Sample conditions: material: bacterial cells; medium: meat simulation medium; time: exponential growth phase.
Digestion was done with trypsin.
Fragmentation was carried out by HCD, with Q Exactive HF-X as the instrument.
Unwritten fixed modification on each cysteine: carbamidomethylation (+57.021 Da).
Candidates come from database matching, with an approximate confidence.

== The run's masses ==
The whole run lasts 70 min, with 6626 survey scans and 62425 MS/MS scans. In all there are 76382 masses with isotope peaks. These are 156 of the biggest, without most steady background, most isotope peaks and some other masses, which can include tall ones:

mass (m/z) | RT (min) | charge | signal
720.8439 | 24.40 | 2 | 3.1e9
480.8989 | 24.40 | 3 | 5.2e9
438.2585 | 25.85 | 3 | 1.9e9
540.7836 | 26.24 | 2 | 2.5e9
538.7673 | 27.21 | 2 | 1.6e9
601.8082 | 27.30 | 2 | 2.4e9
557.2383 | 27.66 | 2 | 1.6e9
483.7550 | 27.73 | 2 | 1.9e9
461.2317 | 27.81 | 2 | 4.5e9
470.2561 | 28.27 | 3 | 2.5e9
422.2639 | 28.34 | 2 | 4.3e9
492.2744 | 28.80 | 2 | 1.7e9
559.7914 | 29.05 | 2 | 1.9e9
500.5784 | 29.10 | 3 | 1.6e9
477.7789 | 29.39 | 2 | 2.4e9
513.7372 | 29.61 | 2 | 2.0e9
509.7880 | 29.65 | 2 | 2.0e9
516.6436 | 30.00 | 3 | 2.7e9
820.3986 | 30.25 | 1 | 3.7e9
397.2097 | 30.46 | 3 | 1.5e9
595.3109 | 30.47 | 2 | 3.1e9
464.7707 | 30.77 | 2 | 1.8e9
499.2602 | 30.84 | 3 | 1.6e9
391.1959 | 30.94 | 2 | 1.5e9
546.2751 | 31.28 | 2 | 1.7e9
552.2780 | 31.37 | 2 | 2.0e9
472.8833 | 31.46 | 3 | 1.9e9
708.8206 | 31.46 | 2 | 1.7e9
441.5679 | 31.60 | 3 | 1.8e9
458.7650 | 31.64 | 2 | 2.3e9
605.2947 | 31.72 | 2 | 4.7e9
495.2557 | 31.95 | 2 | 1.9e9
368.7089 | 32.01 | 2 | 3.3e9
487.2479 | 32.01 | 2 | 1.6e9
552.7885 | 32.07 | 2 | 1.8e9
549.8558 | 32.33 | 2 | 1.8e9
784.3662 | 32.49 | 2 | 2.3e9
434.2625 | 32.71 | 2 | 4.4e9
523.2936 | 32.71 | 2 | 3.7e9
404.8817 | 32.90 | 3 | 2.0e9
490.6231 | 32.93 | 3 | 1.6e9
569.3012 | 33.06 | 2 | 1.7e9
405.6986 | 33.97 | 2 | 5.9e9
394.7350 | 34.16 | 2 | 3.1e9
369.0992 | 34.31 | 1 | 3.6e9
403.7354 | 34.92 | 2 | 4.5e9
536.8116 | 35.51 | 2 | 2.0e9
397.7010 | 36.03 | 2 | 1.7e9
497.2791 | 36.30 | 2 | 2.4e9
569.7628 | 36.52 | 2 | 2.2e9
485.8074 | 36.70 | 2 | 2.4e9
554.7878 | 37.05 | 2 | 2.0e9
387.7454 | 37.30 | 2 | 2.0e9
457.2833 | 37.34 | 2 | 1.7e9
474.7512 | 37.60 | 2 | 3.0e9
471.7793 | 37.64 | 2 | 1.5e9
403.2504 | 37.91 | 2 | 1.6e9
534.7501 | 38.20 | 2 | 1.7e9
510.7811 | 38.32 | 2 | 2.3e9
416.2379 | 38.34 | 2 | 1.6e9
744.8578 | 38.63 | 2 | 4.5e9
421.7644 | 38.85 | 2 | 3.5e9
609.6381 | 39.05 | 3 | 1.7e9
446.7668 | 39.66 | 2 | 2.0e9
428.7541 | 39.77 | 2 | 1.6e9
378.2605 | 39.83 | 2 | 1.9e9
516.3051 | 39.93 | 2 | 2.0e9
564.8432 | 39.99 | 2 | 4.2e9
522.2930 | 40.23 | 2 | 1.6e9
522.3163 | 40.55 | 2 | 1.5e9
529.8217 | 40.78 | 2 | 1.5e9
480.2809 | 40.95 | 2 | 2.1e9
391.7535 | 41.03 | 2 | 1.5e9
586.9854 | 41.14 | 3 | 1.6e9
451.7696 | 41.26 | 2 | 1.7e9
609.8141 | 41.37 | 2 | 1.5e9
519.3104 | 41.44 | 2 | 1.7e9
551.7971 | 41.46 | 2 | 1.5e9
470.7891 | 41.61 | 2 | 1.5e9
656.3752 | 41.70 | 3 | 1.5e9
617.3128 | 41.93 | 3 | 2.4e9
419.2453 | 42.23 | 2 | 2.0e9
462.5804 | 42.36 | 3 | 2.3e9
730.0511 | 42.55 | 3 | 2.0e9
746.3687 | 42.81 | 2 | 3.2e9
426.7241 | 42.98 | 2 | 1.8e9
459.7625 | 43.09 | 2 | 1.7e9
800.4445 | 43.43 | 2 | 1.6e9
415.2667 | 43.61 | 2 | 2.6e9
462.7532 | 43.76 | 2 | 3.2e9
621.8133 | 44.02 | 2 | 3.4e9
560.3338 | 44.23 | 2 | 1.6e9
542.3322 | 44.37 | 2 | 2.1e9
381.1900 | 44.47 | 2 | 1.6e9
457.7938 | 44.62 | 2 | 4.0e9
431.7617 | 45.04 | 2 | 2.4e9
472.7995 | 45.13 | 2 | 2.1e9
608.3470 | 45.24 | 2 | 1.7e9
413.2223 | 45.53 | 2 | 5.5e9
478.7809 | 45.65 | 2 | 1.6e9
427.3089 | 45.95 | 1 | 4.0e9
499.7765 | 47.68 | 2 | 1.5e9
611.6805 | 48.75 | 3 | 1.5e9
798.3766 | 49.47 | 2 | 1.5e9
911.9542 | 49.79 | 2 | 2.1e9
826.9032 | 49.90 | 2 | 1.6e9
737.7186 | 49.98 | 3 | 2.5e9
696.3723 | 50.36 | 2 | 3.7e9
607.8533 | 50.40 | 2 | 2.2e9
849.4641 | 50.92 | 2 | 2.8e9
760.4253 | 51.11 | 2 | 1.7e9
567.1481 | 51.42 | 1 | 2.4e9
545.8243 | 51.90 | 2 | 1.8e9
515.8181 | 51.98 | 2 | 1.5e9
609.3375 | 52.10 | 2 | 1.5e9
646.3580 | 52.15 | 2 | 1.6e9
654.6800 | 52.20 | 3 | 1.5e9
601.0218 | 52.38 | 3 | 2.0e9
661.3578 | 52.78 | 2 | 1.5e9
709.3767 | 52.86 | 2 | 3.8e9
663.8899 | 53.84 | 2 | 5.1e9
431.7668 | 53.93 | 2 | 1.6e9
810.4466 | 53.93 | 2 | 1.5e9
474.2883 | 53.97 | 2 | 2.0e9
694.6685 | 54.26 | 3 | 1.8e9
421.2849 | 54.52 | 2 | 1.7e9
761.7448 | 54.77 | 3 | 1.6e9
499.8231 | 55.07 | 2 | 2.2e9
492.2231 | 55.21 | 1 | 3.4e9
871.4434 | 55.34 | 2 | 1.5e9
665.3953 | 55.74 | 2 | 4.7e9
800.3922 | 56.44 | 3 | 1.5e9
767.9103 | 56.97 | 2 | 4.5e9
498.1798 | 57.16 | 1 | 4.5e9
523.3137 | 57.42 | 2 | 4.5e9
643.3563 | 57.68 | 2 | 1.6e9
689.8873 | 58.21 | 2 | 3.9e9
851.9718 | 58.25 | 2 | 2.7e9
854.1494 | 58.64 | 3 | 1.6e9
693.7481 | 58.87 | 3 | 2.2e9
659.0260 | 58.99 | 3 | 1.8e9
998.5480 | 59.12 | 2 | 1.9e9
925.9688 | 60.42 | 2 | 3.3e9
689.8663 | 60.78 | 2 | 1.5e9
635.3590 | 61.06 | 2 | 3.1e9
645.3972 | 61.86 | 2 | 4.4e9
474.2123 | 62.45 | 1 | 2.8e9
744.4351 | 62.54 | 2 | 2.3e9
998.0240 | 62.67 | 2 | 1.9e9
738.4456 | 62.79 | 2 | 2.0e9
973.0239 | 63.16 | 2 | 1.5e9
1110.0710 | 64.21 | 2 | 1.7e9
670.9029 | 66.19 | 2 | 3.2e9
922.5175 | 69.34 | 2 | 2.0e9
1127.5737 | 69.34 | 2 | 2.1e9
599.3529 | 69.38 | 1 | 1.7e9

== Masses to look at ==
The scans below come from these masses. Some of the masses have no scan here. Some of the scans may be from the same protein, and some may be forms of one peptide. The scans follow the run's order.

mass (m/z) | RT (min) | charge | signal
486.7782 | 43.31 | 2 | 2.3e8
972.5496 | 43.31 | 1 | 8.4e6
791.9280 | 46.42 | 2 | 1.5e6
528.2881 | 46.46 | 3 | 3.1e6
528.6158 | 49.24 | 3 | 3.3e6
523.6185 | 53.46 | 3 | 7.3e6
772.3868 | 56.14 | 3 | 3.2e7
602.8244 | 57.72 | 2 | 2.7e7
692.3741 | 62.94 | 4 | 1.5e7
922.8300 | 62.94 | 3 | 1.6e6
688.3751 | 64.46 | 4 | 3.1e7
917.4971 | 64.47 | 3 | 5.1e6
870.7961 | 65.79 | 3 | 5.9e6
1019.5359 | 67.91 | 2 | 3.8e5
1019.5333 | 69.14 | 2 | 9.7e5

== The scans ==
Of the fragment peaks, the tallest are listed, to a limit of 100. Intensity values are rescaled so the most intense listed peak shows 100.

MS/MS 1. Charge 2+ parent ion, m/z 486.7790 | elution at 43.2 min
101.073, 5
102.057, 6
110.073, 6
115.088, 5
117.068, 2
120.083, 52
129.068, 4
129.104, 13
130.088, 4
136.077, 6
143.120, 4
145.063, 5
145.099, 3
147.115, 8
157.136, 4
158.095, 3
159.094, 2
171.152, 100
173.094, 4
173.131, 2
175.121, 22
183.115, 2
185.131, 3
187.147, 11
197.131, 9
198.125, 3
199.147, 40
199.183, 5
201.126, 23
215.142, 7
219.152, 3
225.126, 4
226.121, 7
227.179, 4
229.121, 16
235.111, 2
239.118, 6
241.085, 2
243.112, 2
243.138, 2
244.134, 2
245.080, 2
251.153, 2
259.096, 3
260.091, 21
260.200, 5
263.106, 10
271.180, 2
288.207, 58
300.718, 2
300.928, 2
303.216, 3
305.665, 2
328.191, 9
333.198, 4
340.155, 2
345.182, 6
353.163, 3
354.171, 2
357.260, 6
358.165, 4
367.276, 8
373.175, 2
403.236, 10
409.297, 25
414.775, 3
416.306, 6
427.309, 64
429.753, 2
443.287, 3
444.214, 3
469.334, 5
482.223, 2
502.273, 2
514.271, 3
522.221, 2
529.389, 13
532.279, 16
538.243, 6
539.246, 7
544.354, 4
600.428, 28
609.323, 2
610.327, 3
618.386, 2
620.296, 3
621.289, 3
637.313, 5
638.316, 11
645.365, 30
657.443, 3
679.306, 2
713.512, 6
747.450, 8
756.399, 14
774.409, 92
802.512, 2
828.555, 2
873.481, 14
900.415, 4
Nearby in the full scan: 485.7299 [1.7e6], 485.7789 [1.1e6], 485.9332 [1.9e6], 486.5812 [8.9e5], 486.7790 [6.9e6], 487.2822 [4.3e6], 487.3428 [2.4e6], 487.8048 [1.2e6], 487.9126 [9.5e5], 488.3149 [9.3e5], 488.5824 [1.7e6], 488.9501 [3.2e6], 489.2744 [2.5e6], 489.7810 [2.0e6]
Possible sequences:
1. VVEIEDLR, probability 0.99
Fragment ions: {"a_2+": 171.152, "y_6+": 774.409, "y_2+": 288.207, "b_2+": 199.147, "y_5+": 645.365, "int. VE-CO": 201.126, "y_1+": 175.121, "int. VE": 229.121, "y_4+": 532.279, "y_7+": 873.481, "y_6-H2O+": 756.399, "y_3+": 403.236, "b_3+": 328.191, "int. EI-CO": 215.142, "Imm-E": 102.057, "int. IED": 358.165, "int. EI-H2O": 225.126, "y_1-NH3+": 158.095, "y_4-H2O+": 514.271, "int. IED-H2O": 340.155, "int. EI": 243.138, "y_2-NH3+": 271.180, "int. ED": 245.080}

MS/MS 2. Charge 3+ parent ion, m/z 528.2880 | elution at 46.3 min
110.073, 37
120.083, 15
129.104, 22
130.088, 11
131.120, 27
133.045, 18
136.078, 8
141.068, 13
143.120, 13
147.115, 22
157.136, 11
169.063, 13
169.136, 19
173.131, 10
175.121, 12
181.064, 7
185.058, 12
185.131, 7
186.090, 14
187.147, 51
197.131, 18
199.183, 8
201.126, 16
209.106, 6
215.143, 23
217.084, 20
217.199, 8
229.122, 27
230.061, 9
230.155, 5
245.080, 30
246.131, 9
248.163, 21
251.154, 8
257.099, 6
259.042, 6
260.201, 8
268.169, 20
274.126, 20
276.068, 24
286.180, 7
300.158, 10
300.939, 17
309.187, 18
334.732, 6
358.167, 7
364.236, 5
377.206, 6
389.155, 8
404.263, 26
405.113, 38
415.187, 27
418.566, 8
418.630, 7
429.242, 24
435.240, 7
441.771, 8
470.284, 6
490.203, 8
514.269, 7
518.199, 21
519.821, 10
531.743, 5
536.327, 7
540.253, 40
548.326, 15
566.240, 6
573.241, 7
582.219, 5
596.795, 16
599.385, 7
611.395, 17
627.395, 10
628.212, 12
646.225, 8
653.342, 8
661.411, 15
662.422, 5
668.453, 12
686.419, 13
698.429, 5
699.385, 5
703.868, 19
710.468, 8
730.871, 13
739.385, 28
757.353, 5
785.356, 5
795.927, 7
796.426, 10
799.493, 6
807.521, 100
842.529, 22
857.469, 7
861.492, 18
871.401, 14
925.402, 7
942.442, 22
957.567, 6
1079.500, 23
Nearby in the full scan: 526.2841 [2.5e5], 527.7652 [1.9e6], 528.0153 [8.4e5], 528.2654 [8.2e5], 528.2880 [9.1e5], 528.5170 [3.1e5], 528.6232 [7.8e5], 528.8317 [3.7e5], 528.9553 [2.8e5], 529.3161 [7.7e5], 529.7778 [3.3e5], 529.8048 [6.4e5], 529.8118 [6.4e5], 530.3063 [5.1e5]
Possible sequences:
1. ANGGDM(+15.99)TLPVTHLLK, probability 0.99
Fragment ions: {"y_7+": 807.521, "y_3++": 187.147, "Imm-H": 110.073, "y_7++": 404.263, "y_1+": 147.115, "y_1-H2O+": 129.104, "y_5+": 611.395, "int. PVTHL": 548.326, "int. PVTHLL": 661.411, "b_2+": 186.090, "b_2-NH3+": 169.063, "y_1-NH3+": 130.088, "b_7-NH3+": 646.225, "y_6+": 710.468, "y_2+": 260.201, "int. PVTH": 435.240, "int. HLL": 364.236, "y_13++": 699.385}
Further peaks fit a co-eluting peptide: ICDEIATLIHANENHETK/4 at m/z 527.76, with y_2+ 248.163, b_2+ 274.126, y_3+ 377.206, b_3+ 389.155, y_4+ 514.269, b_4+ 518.199, y_6+ 757.353, y_7+ 871.401, y_8+ 942.442, y_9+ 1079.500

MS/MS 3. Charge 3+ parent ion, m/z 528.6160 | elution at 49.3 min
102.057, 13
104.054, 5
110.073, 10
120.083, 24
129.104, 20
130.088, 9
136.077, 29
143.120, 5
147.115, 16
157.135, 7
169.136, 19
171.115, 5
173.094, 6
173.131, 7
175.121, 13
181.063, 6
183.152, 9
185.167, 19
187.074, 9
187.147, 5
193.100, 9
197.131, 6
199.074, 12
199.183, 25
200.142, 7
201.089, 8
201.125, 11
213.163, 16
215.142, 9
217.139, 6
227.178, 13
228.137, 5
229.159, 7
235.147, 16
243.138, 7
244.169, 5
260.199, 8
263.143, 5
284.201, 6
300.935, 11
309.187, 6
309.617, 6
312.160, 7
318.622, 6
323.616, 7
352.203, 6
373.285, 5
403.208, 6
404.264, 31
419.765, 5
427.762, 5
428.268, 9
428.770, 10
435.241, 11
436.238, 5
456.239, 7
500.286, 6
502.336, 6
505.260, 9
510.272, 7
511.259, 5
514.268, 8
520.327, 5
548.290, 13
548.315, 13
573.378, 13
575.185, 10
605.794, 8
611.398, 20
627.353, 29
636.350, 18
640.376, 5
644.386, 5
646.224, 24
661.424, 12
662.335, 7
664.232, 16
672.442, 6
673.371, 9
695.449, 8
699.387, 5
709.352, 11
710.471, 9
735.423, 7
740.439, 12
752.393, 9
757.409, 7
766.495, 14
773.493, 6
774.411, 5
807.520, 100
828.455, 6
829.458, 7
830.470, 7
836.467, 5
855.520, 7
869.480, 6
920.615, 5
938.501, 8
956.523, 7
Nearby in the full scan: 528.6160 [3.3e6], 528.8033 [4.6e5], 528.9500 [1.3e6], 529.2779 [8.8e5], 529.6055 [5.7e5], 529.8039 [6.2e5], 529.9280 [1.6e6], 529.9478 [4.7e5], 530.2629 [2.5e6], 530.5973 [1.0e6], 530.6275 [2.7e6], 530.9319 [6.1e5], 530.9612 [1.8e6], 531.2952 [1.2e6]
Compared with scan 2, this peptide measures about 0.98 Da heavier. Recurring here: scan 2's y_1+, y_2+, y_3++, y_5+, y_6+, y_7+, y_7++ and y_13++. Shifted by that mass: that scan's b_2+ to 187.074.
Possible sequences:
1. AN(+0.98)GGDM(+15.99)TLPVTHLLK, probability 0.98
Fragment ions: {"y_7+": 807.520, "y_7++": 404.264, "b_7-H2O+": 646.224, "y_5+": 611.398, "y_1-H2O+": 129.104, "y_1+": 147.115, "b_7+": 664.232, "int. PVTH": 435.241, "Imm-H": 110.073, "y_6+": 710.471, "b_2+": 187.074, "y_1-NH3+": 130.088, "y_2+": 260.199, "int. THL": 352.203, "y_13++": 699.387, "y_3+": 373.285, "y_8+": 920.615, "Imm-M": 104.054, "y_3++": 187.147}

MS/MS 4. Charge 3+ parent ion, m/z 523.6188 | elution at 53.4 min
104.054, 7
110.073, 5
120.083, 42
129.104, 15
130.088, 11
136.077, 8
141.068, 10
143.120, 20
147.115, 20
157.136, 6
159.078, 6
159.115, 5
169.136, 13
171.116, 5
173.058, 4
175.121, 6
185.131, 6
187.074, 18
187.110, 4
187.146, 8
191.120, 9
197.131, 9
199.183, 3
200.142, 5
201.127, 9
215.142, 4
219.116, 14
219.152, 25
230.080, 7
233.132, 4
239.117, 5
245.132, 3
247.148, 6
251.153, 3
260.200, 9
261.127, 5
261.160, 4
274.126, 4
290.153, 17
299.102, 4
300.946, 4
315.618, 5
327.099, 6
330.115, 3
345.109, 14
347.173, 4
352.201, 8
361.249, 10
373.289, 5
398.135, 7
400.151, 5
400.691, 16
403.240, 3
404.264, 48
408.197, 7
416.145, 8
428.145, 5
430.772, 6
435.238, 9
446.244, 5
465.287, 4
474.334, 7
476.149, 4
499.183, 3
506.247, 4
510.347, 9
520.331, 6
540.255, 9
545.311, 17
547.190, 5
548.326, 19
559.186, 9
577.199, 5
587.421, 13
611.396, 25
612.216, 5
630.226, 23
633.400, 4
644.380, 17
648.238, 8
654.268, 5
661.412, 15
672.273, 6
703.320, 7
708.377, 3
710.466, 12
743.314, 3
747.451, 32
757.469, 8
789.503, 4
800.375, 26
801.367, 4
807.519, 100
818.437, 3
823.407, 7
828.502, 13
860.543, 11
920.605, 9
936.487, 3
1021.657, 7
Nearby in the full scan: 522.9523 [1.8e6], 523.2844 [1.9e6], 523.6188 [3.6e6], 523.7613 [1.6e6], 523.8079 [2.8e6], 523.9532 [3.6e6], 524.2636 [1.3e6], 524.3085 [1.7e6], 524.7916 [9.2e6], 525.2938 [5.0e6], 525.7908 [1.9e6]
Possible sequences:
1. ANGGDM(+15.99)SLPVTHLLK, probability 0.90
Fragment ions: {"y_7+": 807.519, "y_7++": 404.264, "y_5+": 611.396, "y_1+": 147.115, "int. PVTHL": 548.326, "int. PVTHLL": 661.412, "y_1-H2O+": 129.104, "y_6+": 710.466, "y_1-NH3+": 130.088, "int. PVTH": 435.238, "y_8+": 920.605, "y_2+": 260.200, "y_4+": 510.347, "y_3++": 187.146, "int. THL": 352.201, "Imm-M": 104.054, "b_5-NH3+": 398.135, "int. GGD": 230.080, "y_3+": 373.289, "Imm-H": 110.073, "int. THLL": 465.287, "y_7-H2O+": 789.503}
Further peaks fit a co-eluting peptide: FAALVVVGDR/2 at m/z 523.81, with y_1+ 175.121, b_2+ 219.116, b_3+ 290.153, y_3+ 347.173, b_4+ 403.240, y_4+ 446.244, y_5+ 545.311, y_6+ 644.380, b_8+ 757.469, y_8+ 828.502

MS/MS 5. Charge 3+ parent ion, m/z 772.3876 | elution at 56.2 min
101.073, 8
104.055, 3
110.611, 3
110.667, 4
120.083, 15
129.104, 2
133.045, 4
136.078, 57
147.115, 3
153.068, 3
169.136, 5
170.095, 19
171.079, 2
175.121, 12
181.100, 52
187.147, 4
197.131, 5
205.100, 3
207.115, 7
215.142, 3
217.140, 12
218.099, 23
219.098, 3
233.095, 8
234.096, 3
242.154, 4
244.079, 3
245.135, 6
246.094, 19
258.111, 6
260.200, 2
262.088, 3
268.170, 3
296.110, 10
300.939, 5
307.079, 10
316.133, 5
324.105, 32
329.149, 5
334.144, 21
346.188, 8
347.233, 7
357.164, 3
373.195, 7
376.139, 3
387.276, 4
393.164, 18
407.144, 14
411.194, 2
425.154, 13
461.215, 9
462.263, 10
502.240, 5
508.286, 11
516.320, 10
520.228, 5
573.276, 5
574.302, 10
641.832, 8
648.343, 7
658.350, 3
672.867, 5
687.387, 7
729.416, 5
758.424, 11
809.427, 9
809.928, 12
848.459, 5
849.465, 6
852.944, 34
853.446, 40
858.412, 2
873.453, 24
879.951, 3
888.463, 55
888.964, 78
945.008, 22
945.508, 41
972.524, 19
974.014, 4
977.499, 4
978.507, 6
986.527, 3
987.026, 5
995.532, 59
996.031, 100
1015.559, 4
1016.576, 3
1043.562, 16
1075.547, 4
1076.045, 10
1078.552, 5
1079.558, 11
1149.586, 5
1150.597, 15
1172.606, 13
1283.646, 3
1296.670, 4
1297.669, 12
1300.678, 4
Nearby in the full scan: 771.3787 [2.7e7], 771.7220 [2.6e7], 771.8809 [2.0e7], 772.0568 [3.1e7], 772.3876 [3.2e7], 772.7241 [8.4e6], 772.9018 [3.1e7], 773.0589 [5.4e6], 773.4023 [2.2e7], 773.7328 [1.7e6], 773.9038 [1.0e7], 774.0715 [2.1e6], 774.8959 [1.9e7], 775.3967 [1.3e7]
Possible sequences:
1. YCTIASCITLDVERDELVR selected as M+2, probability 0.99
Fragment ions: {"y_17++ iso1": 996.031, "y_15++ iso1": 888.964, "y_17++": 995.532, "Imm-Y": 136.078, "y_15++": 888.463, "y_16++ iso1": 945.508, "y_14++ iso1": 853.446, "y_14++": 852.944, "b_2+": 324.105, "y_16++": 945.008, "b_3-H2O+": 407.144, "b_3+": 425.154, "y_1+": 175.121, "y_13++ iso1": 809.928, "y_8++": 508.286, "y_18++ iso1": 1076.045, "a_2+": 296.110, "y_4+": 516.320, "y_13++": 809.427, "y_12++": 729.416, "y_17-NH3++": 987.026, "b_4-H2O+": 520.228, "y_11++": 672.867, "y_18++": 1075.547, "y_3+": 387.276, "y_8+": 1015.559, "Imm-C(cam)": 133.045, "y_17-H2O++": 986.527, "y_15-NH3++": 879.951}

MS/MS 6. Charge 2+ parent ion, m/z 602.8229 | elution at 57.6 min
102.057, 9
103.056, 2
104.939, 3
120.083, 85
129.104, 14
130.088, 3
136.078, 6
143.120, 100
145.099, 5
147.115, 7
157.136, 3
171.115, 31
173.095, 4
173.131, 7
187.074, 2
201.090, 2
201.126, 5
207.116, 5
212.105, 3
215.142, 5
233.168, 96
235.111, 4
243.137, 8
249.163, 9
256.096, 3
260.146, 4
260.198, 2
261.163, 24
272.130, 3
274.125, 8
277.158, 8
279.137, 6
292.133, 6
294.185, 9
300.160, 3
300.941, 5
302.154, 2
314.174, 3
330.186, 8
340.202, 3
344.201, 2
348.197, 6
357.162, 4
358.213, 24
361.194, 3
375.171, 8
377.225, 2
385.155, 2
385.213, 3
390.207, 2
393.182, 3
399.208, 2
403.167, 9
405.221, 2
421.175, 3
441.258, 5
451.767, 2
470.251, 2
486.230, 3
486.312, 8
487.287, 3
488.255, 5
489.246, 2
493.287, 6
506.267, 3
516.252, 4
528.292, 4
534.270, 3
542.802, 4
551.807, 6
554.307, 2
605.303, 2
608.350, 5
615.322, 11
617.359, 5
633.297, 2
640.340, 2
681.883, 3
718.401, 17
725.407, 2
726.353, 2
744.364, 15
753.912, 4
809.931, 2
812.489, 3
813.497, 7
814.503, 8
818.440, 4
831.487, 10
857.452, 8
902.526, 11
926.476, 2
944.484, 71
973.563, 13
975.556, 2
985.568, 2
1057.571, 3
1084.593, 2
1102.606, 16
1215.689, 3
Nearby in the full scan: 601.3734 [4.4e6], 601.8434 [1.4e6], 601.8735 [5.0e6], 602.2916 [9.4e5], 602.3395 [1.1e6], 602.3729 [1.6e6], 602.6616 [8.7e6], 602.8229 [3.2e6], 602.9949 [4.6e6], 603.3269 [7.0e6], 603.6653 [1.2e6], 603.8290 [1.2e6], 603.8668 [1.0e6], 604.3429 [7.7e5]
Possible sequences:
1. FISIESSFFK, probability 0.99
Fragment ions: {"a_2+": 233.168, "Imm-F": 120.083, "y_8+": 944.484, "b_2+": 261.163, "y_6+": 744.364, "y_1-H2O+": 129.104, "y_5+": 615.322, "Imm-E": 102.057, "y_2+": 294.185, "int. IE": 243.137, "y_2-NH3+": 277.158, "y_7+": 857.452, "b_3-H2O+": 330.186, "int. IS-CO": 173.131, "y_1+": 147.115, "b_3+": 348.197, "int. IE-CO": 215.142, "y_3+": 441.258, "int. IS": 201.126, "int. SF-CO": 207.116, "y_4+": 528.292, "int. SF": 235.111, "y_9+": 1057.571, "y_1-NH3+": 130.088, "y_6-H2O+": 726.353, "y_8-H2O+": 926.476}
Further peaks fit a co-eluting peptide: GLEGSFIEAALTMKPNK/3 at m/z 602.66, with b_2+ 171.115, b_3+ 300.160, y_3+ 358.213, y_4+ 486.312, y_6+ 718.401, y_7+ 831.487, y_8+ 902.526, y_9+ 973.563, y_10+ 1102.606, y_11+ 1215.689

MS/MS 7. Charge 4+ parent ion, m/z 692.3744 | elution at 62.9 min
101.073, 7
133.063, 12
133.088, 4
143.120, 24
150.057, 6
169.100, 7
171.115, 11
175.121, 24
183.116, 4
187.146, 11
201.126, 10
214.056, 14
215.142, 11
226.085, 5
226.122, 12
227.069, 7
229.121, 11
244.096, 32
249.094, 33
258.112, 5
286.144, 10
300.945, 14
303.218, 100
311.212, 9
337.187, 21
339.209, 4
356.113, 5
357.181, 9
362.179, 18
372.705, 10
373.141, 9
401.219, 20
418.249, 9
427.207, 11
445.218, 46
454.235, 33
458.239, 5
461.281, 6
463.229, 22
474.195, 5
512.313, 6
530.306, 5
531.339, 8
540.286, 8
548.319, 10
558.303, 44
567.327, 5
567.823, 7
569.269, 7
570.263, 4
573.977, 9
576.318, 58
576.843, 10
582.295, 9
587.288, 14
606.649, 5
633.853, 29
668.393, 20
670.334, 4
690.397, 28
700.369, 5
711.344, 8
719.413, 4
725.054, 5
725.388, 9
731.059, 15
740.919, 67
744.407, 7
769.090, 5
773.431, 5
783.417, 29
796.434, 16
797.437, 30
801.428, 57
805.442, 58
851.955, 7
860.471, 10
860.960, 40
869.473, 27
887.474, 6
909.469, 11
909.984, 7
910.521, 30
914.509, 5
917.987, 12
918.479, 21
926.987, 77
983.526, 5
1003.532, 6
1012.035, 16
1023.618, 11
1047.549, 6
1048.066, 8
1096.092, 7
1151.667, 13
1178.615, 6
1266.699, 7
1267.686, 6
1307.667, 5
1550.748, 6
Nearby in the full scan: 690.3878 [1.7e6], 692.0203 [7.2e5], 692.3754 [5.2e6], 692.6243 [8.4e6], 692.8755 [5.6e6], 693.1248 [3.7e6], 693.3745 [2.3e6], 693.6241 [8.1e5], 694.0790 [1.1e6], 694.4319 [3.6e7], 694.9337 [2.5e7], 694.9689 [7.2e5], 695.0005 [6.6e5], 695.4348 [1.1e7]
Possible sequences:
1. TM(+15.99)ITLPAGIDQETLDQIIEHLDKR, probability 0.99
Fragment ions: {"y_2+": 303.218, "y_15++": 926.987, "y_12++": 740.919, "b_5+": 576.318, "y_13++": 805.442, "b_8+": 801.428, "b_4-H2O+": 445.218, "b_5-H2O+": 558.303, "y_14-NH3++": 860.960, "b_2+": 249.094, "int. PAGID": 454.235, "int. DQ": 244.096, "y_7+": 910.521, "y_6+": 797.437, "b_8-H2O+": 783.417, "y_10++": 633.853, "y_11++": 690.397, "y_14++": 869.473, "int. GI-CO": 143.120, "y_1+": 175.121, "b_4+": 463.229, "y_15-NH3++": 918.479, "y_5+": 668.393, "y_3-NH3+": 401.219, "b_3+": 362.179, "y_17++": 1012.035, "y_13-H2O++": 796.434, "y_19+++": 731.059, "y_9+": 1151.667, "y_15-H2O++": 917.987, "int. PAG": 226.122, "int. ID": 229.121, "int. IT-CO": 187.146, "int. IT": 215.142, "int. GI": 171.115, "y_8+": 1023.618, "int. GID": 286.144, "a_5+": 548.319, "int. ID-CO": 201.126, "y_14-H2O++": 860.471, "int. IDQ": 357.181, "y_3+": 418.249, "int. PAGIDQ": 582.295, "int. DQE": 373.141, "y_10+": 1266.699, "Imm-Q": 101.073, "int. PA": 169.100, "b_7+": 744.407, "y_19++": 1096.092, "y_9-NH3++": 567.823, "y_8++": 512.313, "y_17-NH3++": 1003.532, "y_9-H2O++": 567.327, "b_9+": 914.509, "int. QE": 258.112, "y_16++": 983.526, "a_8+": 773.431, "int. LPAG": 339.209}

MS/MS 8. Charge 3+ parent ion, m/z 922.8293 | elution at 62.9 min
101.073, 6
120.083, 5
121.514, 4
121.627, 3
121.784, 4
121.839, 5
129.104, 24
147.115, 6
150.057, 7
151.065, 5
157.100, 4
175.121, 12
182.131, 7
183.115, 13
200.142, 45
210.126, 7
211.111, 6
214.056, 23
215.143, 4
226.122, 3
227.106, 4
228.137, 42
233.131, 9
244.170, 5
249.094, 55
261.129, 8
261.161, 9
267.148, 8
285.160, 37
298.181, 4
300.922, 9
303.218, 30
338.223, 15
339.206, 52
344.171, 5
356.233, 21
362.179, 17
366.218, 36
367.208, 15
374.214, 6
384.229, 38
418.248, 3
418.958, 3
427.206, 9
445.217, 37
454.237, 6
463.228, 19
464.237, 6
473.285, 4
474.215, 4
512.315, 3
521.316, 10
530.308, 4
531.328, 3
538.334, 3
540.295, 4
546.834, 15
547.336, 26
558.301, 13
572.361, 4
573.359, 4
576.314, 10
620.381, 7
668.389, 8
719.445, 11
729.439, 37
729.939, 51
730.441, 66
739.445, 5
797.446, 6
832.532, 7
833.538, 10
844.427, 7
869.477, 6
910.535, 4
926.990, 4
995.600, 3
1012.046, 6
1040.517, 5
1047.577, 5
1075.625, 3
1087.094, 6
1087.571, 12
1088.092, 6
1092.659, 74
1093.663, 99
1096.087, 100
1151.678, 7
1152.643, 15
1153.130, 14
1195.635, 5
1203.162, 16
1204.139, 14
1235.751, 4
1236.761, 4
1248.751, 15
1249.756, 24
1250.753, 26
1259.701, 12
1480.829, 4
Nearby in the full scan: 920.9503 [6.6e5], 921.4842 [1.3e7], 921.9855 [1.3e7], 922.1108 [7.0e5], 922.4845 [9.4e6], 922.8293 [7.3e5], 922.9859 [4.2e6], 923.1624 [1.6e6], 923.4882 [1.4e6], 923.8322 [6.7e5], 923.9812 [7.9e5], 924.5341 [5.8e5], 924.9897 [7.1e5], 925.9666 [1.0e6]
Same neutral mass as scan 7, in a different charge state and at about the same time. The peaks in common include scan 7's y_6+, y_7+, y_8++, y_9+, y_14++, y_15++, y_17++ and y_19++.
Possible sequences:
1. TM(+15.99)ITLPAGIDQETLDQIIEHLDKR, probability 0.99
Fragment ions: {"y_19++": 1096.087, "b_2+": 249.094, "int. LPAG": 339.206, "b_4-H2O+": 445.217, "y_2+": 303.218, "b_4+": 463.228, "b_3+": 362.179, "y_21++": 1203.162, "y_20++": 1152.643, "b_5-H2O+": 558.301, "y_19-NH3++": 1087.571, "y_22++": 1259.701, "y_1+": 175.121, "b_5+": 576.314, "y_5+": 668.389, "y_9+": 1151.678, "int. PAGID": 454.237, "y_17++": 1012.046, "Imm-Q": 101.073, "y_6+": 797.446, "y_19-H2O++": 1087.094, "y_14++": 869.477, "b_3-H2O+": 344.171, "y_12+": 1480.829, "y_7+": 910.535, "y_15++": 926.990, "b_3-CH4SO+": 298.181, "y_8++": 512.315, "int. PAG": 226.122, "y_4+": 531.328, "y_3+": 418.248}

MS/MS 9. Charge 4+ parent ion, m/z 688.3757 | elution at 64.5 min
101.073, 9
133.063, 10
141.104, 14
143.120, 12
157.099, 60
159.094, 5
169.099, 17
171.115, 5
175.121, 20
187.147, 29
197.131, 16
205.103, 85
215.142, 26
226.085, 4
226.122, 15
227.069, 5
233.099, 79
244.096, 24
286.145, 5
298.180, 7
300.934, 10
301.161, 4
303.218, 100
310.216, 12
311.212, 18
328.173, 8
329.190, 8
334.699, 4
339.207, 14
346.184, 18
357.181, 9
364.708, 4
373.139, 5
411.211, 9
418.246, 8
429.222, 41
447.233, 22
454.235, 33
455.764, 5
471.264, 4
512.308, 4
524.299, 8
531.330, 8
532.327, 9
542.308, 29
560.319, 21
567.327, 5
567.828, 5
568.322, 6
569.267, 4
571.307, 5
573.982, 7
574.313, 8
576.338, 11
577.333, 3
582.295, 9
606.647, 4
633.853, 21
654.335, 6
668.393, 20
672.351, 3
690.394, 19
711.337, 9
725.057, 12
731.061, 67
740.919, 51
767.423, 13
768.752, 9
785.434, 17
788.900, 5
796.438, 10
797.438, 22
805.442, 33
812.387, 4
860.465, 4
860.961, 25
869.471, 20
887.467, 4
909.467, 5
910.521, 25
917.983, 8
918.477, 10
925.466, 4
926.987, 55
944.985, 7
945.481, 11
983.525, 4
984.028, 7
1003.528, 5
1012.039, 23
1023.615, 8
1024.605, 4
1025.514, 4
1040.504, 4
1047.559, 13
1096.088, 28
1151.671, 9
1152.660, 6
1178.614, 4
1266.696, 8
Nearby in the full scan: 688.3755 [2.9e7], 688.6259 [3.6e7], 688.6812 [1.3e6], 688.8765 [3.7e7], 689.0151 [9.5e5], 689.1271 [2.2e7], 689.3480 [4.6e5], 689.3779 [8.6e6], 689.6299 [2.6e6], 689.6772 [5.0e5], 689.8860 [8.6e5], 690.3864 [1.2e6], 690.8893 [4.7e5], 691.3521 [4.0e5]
Against scan 8, this peptide measures about 15.99 Da lighter. Recurring here: scan 8's y_6+, y_7+, y_8++, y_9+, y_14++, y_15++, y_17++ and y_19++. Moved by the same mass: scan 8's b_2+ to 233.099, b_3+ to 346.184, b_4+ to 447.233, b_5+ to 560.319.
Possible sequences:
1. TMITLPAGIDQETLDQIIEHLDKR, probability 0.99
Fragment ions: {"y_2+": 303.218, "a_2+": 205.103, "b_2+": 233.099, "y_19+++": 731.061, "y_15++": 926.987, "y_12++": 740.919, "b_4-H2O+": 429.222, "int. PAGID": 454.235, "y_13++": 805.442, "b_5-H2O+": 542.308, "int. IT-CO": 187.147, "y_19++": 1096.088, "int. IT": 215.142, "y_14-NH3++": 860.961, "y_7+": 910.521, "int. DQ": 244.096, "y_17++": 1012.039, "b_4+": 447.233, "y_6+": 797.438, "y_10++": 633.853, "b_5+": 560.319, "y_5+": 668.393, "y_1+": 175.121, "y_14++": 869.471, "y_11++": 690.394, "b_3+": 346.184, "b_8+": 785.434, "int. PA": 169.099, "int. IT-H2O": 197.131, "int. PAG": 226.122, "int. PA-CO": 141.104, "int. LPAG": 339.207, "b_8-H2O+": 767.423, "y_18++": 1047.559, "int. GI-CO": 143.120, "y_9++": 576.338, "y_13-H2O++": 796.438, "y_15-NH3++": 918.477, "Imm-Q": 101.073, "a_5+": 532.327, "y_9+": 1151.671, "y_20+++": 768.752, "int. PAGIDQ": 582.295, "int. IDQ": 357.181, "y_3+": 418.246, "y_8+": 1023.615, "b_3-H2O+": 328.173, "y_15-H2O++": 917.983, "y_10+": 1266.696, "y_4+": 531.330, "y_16++ iso1": 984.028, "int. DQE": 373.139, "y_9-NH3++": 567.828, "int. GI": 171.115, "y_7++": 455.764, "y_9-H2O++": 567.327, "y_17-NH3++": 1003.528, "int. GID": 286.145, "y_14-H2O++": 860.465, "y_5++": 334.699, "y_8++": 512.308, "y_16++": 983.525}

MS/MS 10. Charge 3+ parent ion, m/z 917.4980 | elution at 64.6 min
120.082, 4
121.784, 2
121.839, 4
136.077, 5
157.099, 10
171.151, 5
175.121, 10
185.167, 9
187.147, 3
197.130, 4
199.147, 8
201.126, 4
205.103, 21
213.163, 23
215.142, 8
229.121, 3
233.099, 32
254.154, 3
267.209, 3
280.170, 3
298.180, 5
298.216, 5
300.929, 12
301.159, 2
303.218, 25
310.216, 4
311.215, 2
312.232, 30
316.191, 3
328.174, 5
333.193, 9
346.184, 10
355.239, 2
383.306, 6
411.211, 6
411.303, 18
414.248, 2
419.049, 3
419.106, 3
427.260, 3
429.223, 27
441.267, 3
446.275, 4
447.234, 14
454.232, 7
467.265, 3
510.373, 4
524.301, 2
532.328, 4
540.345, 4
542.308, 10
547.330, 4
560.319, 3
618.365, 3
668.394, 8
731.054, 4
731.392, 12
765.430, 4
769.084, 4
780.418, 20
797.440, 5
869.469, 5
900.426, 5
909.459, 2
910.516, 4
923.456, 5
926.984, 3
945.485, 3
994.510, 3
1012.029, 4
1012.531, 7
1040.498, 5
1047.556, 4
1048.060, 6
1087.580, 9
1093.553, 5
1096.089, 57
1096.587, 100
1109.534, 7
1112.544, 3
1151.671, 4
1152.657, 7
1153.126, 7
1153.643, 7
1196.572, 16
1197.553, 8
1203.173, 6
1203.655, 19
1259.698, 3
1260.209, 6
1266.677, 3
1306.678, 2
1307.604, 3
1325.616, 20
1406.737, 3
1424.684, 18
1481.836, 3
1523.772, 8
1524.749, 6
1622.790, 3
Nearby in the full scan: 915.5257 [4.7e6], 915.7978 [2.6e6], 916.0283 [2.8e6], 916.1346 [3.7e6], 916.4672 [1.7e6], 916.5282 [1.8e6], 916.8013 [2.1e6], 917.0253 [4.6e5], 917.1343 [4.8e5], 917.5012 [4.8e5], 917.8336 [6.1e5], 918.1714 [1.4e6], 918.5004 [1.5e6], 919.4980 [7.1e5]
Same neutral mass as scan 9, at another charge and at about the same time. Recurring here: scan 9's y_6+, y_7+, y_9+, y_14++, y_15++, y_17++, y_18++ and y_19++.
Possible sequences:
1. TMITLPAGIDQETLDQIIEHLDKR, probability 0.99
Fragment ions: {"y_19++ iso1": 1096.587, "y_19++": 1096.089, "b_2+": 233.099, "b_4-H2O+": 429.223, "y_2+": 303.218, "a_2+": 205.103, "y_6-NH3+": 780.418, "b_4+": 447.234, "b_5-H2O+": 542.308, "y_1+": 175.121, "b_3+": 346.184, "y_19-NH3++": 1087.580, "y_5+": 668.394, "y_17++ iso1": 1012.531, "int. PAGID": 454.232, "y_22++ iso1": 1260.209, "y_18++ iso1": 1048.060, "y_14++": 869.469, "b_3-H2O+": 328.174, "y_6+": 797.440, "y_18++": 1047.556, "y_7+": 910.516, "y_17++": 1012.029, "y_9+": 1151.671, "y_22++": 1259.698, "b_5+": 560.319, "y_15++": 926.984, "int. QII": 355.239}
Further peaks fit a co-eluting peptide: VLVVVESDNDFATLSAR/2 at m/z 917.99, with b_2+ 213.163, b_3+ 312.232, y_3+ 333.193, b_4+ 411.303, y_4+ 446.275, b_5+ 510.373, y_5+ 547.330, y_6+ 618.365, y_9+ 994.510, y_10+ 1109.534, y_11+ 1196.572, y_12+ 1325.616, y_13+ 1424.684

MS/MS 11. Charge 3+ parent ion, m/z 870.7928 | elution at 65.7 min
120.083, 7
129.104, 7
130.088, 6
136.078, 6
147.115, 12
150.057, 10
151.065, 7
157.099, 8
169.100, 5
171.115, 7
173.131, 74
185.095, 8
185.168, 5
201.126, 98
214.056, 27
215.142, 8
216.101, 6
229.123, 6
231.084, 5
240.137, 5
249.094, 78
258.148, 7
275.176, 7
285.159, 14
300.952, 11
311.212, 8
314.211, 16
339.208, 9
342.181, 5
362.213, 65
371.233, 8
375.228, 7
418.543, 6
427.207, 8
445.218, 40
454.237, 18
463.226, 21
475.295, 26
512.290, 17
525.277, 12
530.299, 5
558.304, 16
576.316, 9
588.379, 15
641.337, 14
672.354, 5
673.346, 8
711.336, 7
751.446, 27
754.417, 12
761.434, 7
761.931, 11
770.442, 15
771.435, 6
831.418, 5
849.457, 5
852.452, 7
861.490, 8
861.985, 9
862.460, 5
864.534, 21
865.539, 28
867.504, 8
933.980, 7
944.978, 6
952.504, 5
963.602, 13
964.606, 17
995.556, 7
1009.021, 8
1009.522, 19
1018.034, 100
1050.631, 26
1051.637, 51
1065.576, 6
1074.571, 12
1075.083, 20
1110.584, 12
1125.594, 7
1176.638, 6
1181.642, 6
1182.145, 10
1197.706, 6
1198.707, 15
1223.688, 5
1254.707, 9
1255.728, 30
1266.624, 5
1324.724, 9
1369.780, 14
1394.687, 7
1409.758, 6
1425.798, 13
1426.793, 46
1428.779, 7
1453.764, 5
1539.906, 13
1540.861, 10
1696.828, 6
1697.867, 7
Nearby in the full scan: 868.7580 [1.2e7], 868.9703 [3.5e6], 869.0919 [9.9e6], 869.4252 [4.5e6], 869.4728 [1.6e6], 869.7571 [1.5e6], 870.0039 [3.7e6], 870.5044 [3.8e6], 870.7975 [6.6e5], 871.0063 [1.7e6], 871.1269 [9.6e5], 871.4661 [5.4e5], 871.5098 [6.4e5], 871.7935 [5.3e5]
Compared with scan 8, this peptide measures about 156.11 Da lighter. The peaks in common include that scan's b_2+, b_4+ and b_5+. Moved by the same mass: that scan's y_4+ to 375.228 (y_3+ here), y_5+ to 512.290 (y_4+ here), y_6+ to 641.337 (y_5+ here), y_7+ to 754.417 (y_6+ here), y_9+ to 995.556 (y_8+ here).
Possible sequences:
1. TM(+15.99)ITLPAGIDQETLDQIIEHLDK, probability 0.99
Fragment ions: {"y_18++": 1018.034, "b_2+": 249.094, "b_4-H2O+": 445.218, "b_4+": 463.226, "y_18-NH3++": 1009.522, "int. PAGID": 454.237, "y_4+": 512.290, "b_5-H2O+": 558.304, "y_5+": 641.337, "y_1+": 147.115, "y_9+": 1110.584, "y_6+": 754.417, "y_19++": 1074.571, "y_21++ iso1": 1182.145, "y_11+": 1324.724, "b_5+": 576.316, "int. LPAG": 339.208, "y_18-H2O++": 1009.021, "y_7+": 867.504, "b_2-CH4SO+": 185.095, "y_3+": 375.228, "y_8+": 995.556, "y_1-H2O+": 129.104, "y_16++": 933.980, "y_19-H2O++": 1065.576, "y_14+": 1696.828, "y_21++": 1181.642, "y_1-NH3+": 130.088, "y_12+": 1453.764, "b_2-H2O+": 231.084, "y_10+": 1223.688, "prec-CH4SO+++": 849.457}
Further peaks fit a co-eluting peptide: SIIGNGFSVIYLISQK/2 at m/z 870.01, with b_2+ 201.126, y_2+ 275.176, b_3+ 314.211, b_4+ 371.233, y_4+ 475.295, y_5+ 588.379, y_6+ 751.446, y_8+ 963.602, y_9+ 1050.631, y_10+ 1197.706

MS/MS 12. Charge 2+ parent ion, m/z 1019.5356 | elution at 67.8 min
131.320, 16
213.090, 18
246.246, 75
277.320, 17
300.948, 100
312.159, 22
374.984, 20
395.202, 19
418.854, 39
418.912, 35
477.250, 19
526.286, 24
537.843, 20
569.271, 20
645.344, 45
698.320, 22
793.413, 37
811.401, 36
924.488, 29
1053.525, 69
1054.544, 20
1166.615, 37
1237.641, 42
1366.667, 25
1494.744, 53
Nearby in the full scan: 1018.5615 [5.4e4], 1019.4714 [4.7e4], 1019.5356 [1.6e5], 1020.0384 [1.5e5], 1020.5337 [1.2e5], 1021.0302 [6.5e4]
Possible sequences:
1. ETVTLQEAIEILESSGYR, probability 0.99
Fragment ions: {"y_9+": 1053.525, "y_13+": 1494.744, "y_11+": 1237.641, "y_10+": 1166.615, "y_7+": 811.401, "y_8+": 924.488, "y_12+": 1366.667, "b_5-H2O+": 526.286, "y_6+": 698.320, "b_3-H2O+": 312.159, "y_5+": 569.271, "y_3+": 395.202, "b_2-H2O+": 213.090}

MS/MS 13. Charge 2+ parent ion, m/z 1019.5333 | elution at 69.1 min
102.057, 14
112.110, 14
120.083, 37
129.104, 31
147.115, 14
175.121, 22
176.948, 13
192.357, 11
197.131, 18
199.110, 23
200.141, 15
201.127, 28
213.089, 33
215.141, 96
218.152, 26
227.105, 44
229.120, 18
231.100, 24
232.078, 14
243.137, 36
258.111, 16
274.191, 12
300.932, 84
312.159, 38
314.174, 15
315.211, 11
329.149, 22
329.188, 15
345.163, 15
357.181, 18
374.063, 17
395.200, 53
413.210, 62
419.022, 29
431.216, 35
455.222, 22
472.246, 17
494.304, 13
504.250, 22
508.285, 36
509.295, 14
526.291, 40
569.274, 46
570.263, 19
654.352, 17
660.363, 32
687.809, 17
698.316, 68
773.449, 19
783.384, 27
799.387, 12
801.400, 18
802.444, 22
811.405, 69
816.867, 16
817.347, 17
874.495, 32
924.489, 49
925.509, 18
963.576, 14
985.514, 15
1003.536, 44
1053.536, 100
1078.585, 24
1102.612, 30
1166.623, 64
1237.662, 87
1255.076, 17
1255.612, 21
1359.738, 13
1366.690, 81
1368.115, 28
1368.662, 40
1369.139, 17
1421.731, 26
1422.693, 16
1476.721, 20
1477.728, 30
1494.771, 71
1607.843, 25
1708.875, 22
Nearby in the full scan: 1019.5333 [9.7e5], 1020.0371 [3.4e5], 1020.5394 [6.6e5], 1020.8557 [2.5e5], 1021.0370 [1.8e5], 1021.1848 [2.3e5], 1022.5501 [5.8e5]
The same precursor as scan 12. Recurring here: scan 12's y_6+, y_7+, y_8+, y_9+, y_10+, y_11+, y_12+ and y_13+.
Possible sequences:
1. ETVTLQEAIEILESSGYR, probability 0.99
Fragment ions: {"y_9+": 1053.536, "int. TL": 215.141, "y_11+": 1237.662, "y_12+": 1366.690, "y_13+": 1494.771, "y_7+": 811.405, "y_6+": 698.316, "y_10+": 1166.623, "b_4-H2O+": 413.210, "y_3+": 395.200, "y_8+": 924.489, "y_5+": 569.274, "b_5-H2O+": 526.291, "b_3-H2O+": 312.159, "int. IE": 243.137, "b_4+": 431.216, "b_2-H2O+": 213.089, "y_13-NH3+": 1477.728, "int. TV": 201.127, "b_7-H2O+": 783.384, "y_14+": 1607.843, "b_2+": 231.100, "y_15+": 1708.875, "int. QEA": 329.149, "y_1+": 175.121, "y_13-H2O+": 1476.721, "int. TL-H2O": 197.131, "b_7+": 801.400, "int. TLQE": 472.246, "b_6-H2O+": 654.352, "int. QE": 258.111, "int. EAI": 314.174, "b_9+": 985.514, "a_1+": 102.057}
Further peaks fit a co-eluting peptide: GGLEFIDDIDGVEAIFVTK/2 at m/z 1019.54, with y_1+ 147.115, b_4+ 357.181, y_4+ 494.304, b_5+ 504.250, y_10+ 1078.585, y_13+ 1421.731

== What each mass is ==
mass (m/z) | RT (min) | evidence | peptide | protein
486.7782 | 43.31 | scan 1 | VVEIEDLR | cbpA
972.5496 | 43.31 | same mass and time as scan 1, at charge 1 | VVEIEDLR | cbpA
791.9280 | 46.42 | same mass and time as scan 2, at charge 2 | ANGGDM(+15.99)TLPVTHLLK | cbpA
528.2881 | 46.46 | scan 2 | ANGGDM(+15.99)TLPVTHLLK | cbpA
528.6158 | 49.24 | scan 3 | AN(+0.98)GGDM(+15.99)TLPVTHLLK | cbpA
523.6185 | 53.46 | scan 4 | ANGGDM(+15.99)SLPVTHLLK | a variant or close relative of cbpA
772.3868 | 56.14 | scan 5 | YCTIASCITLDVERDELVR selected as M+2 | cbpA
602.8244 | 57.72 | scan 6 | FISIESSFFK | cbpA
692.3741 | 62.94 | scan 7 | TM(+15.99)ITLPAGIDQETLDQIIEHLDKR | cbpA
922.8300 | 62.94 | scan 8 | TM(+15.99)ITLPAGIDQETLDQIIEHLDKR | cbpA
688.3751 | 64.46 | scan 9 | TMITLPAGIDQETLDQIIEHLDKR | cbpA
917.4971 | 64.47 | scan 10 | TMITLPAGIDQETLDQIIEHLDKR | cbpA
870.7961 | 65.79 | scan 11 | TM(+15.99)ITLPAGIDQETLDQIIEHLDK | cbpA
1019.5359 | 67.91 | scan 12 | ETVTLQEAIEILESSGYR | cbpA
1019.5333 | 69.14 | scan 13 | ETVTLQEAIEILESSGYR | cbpA

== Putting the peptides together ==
- Scans 1, 2, 3, 4, 5, 6, 7, 8, 9, 10, 11, 12 and 13: 8 peptides of Cyclic di-AMP binding protein CbpA (cbpA, A0AAW9JZP9) or of its close relatives.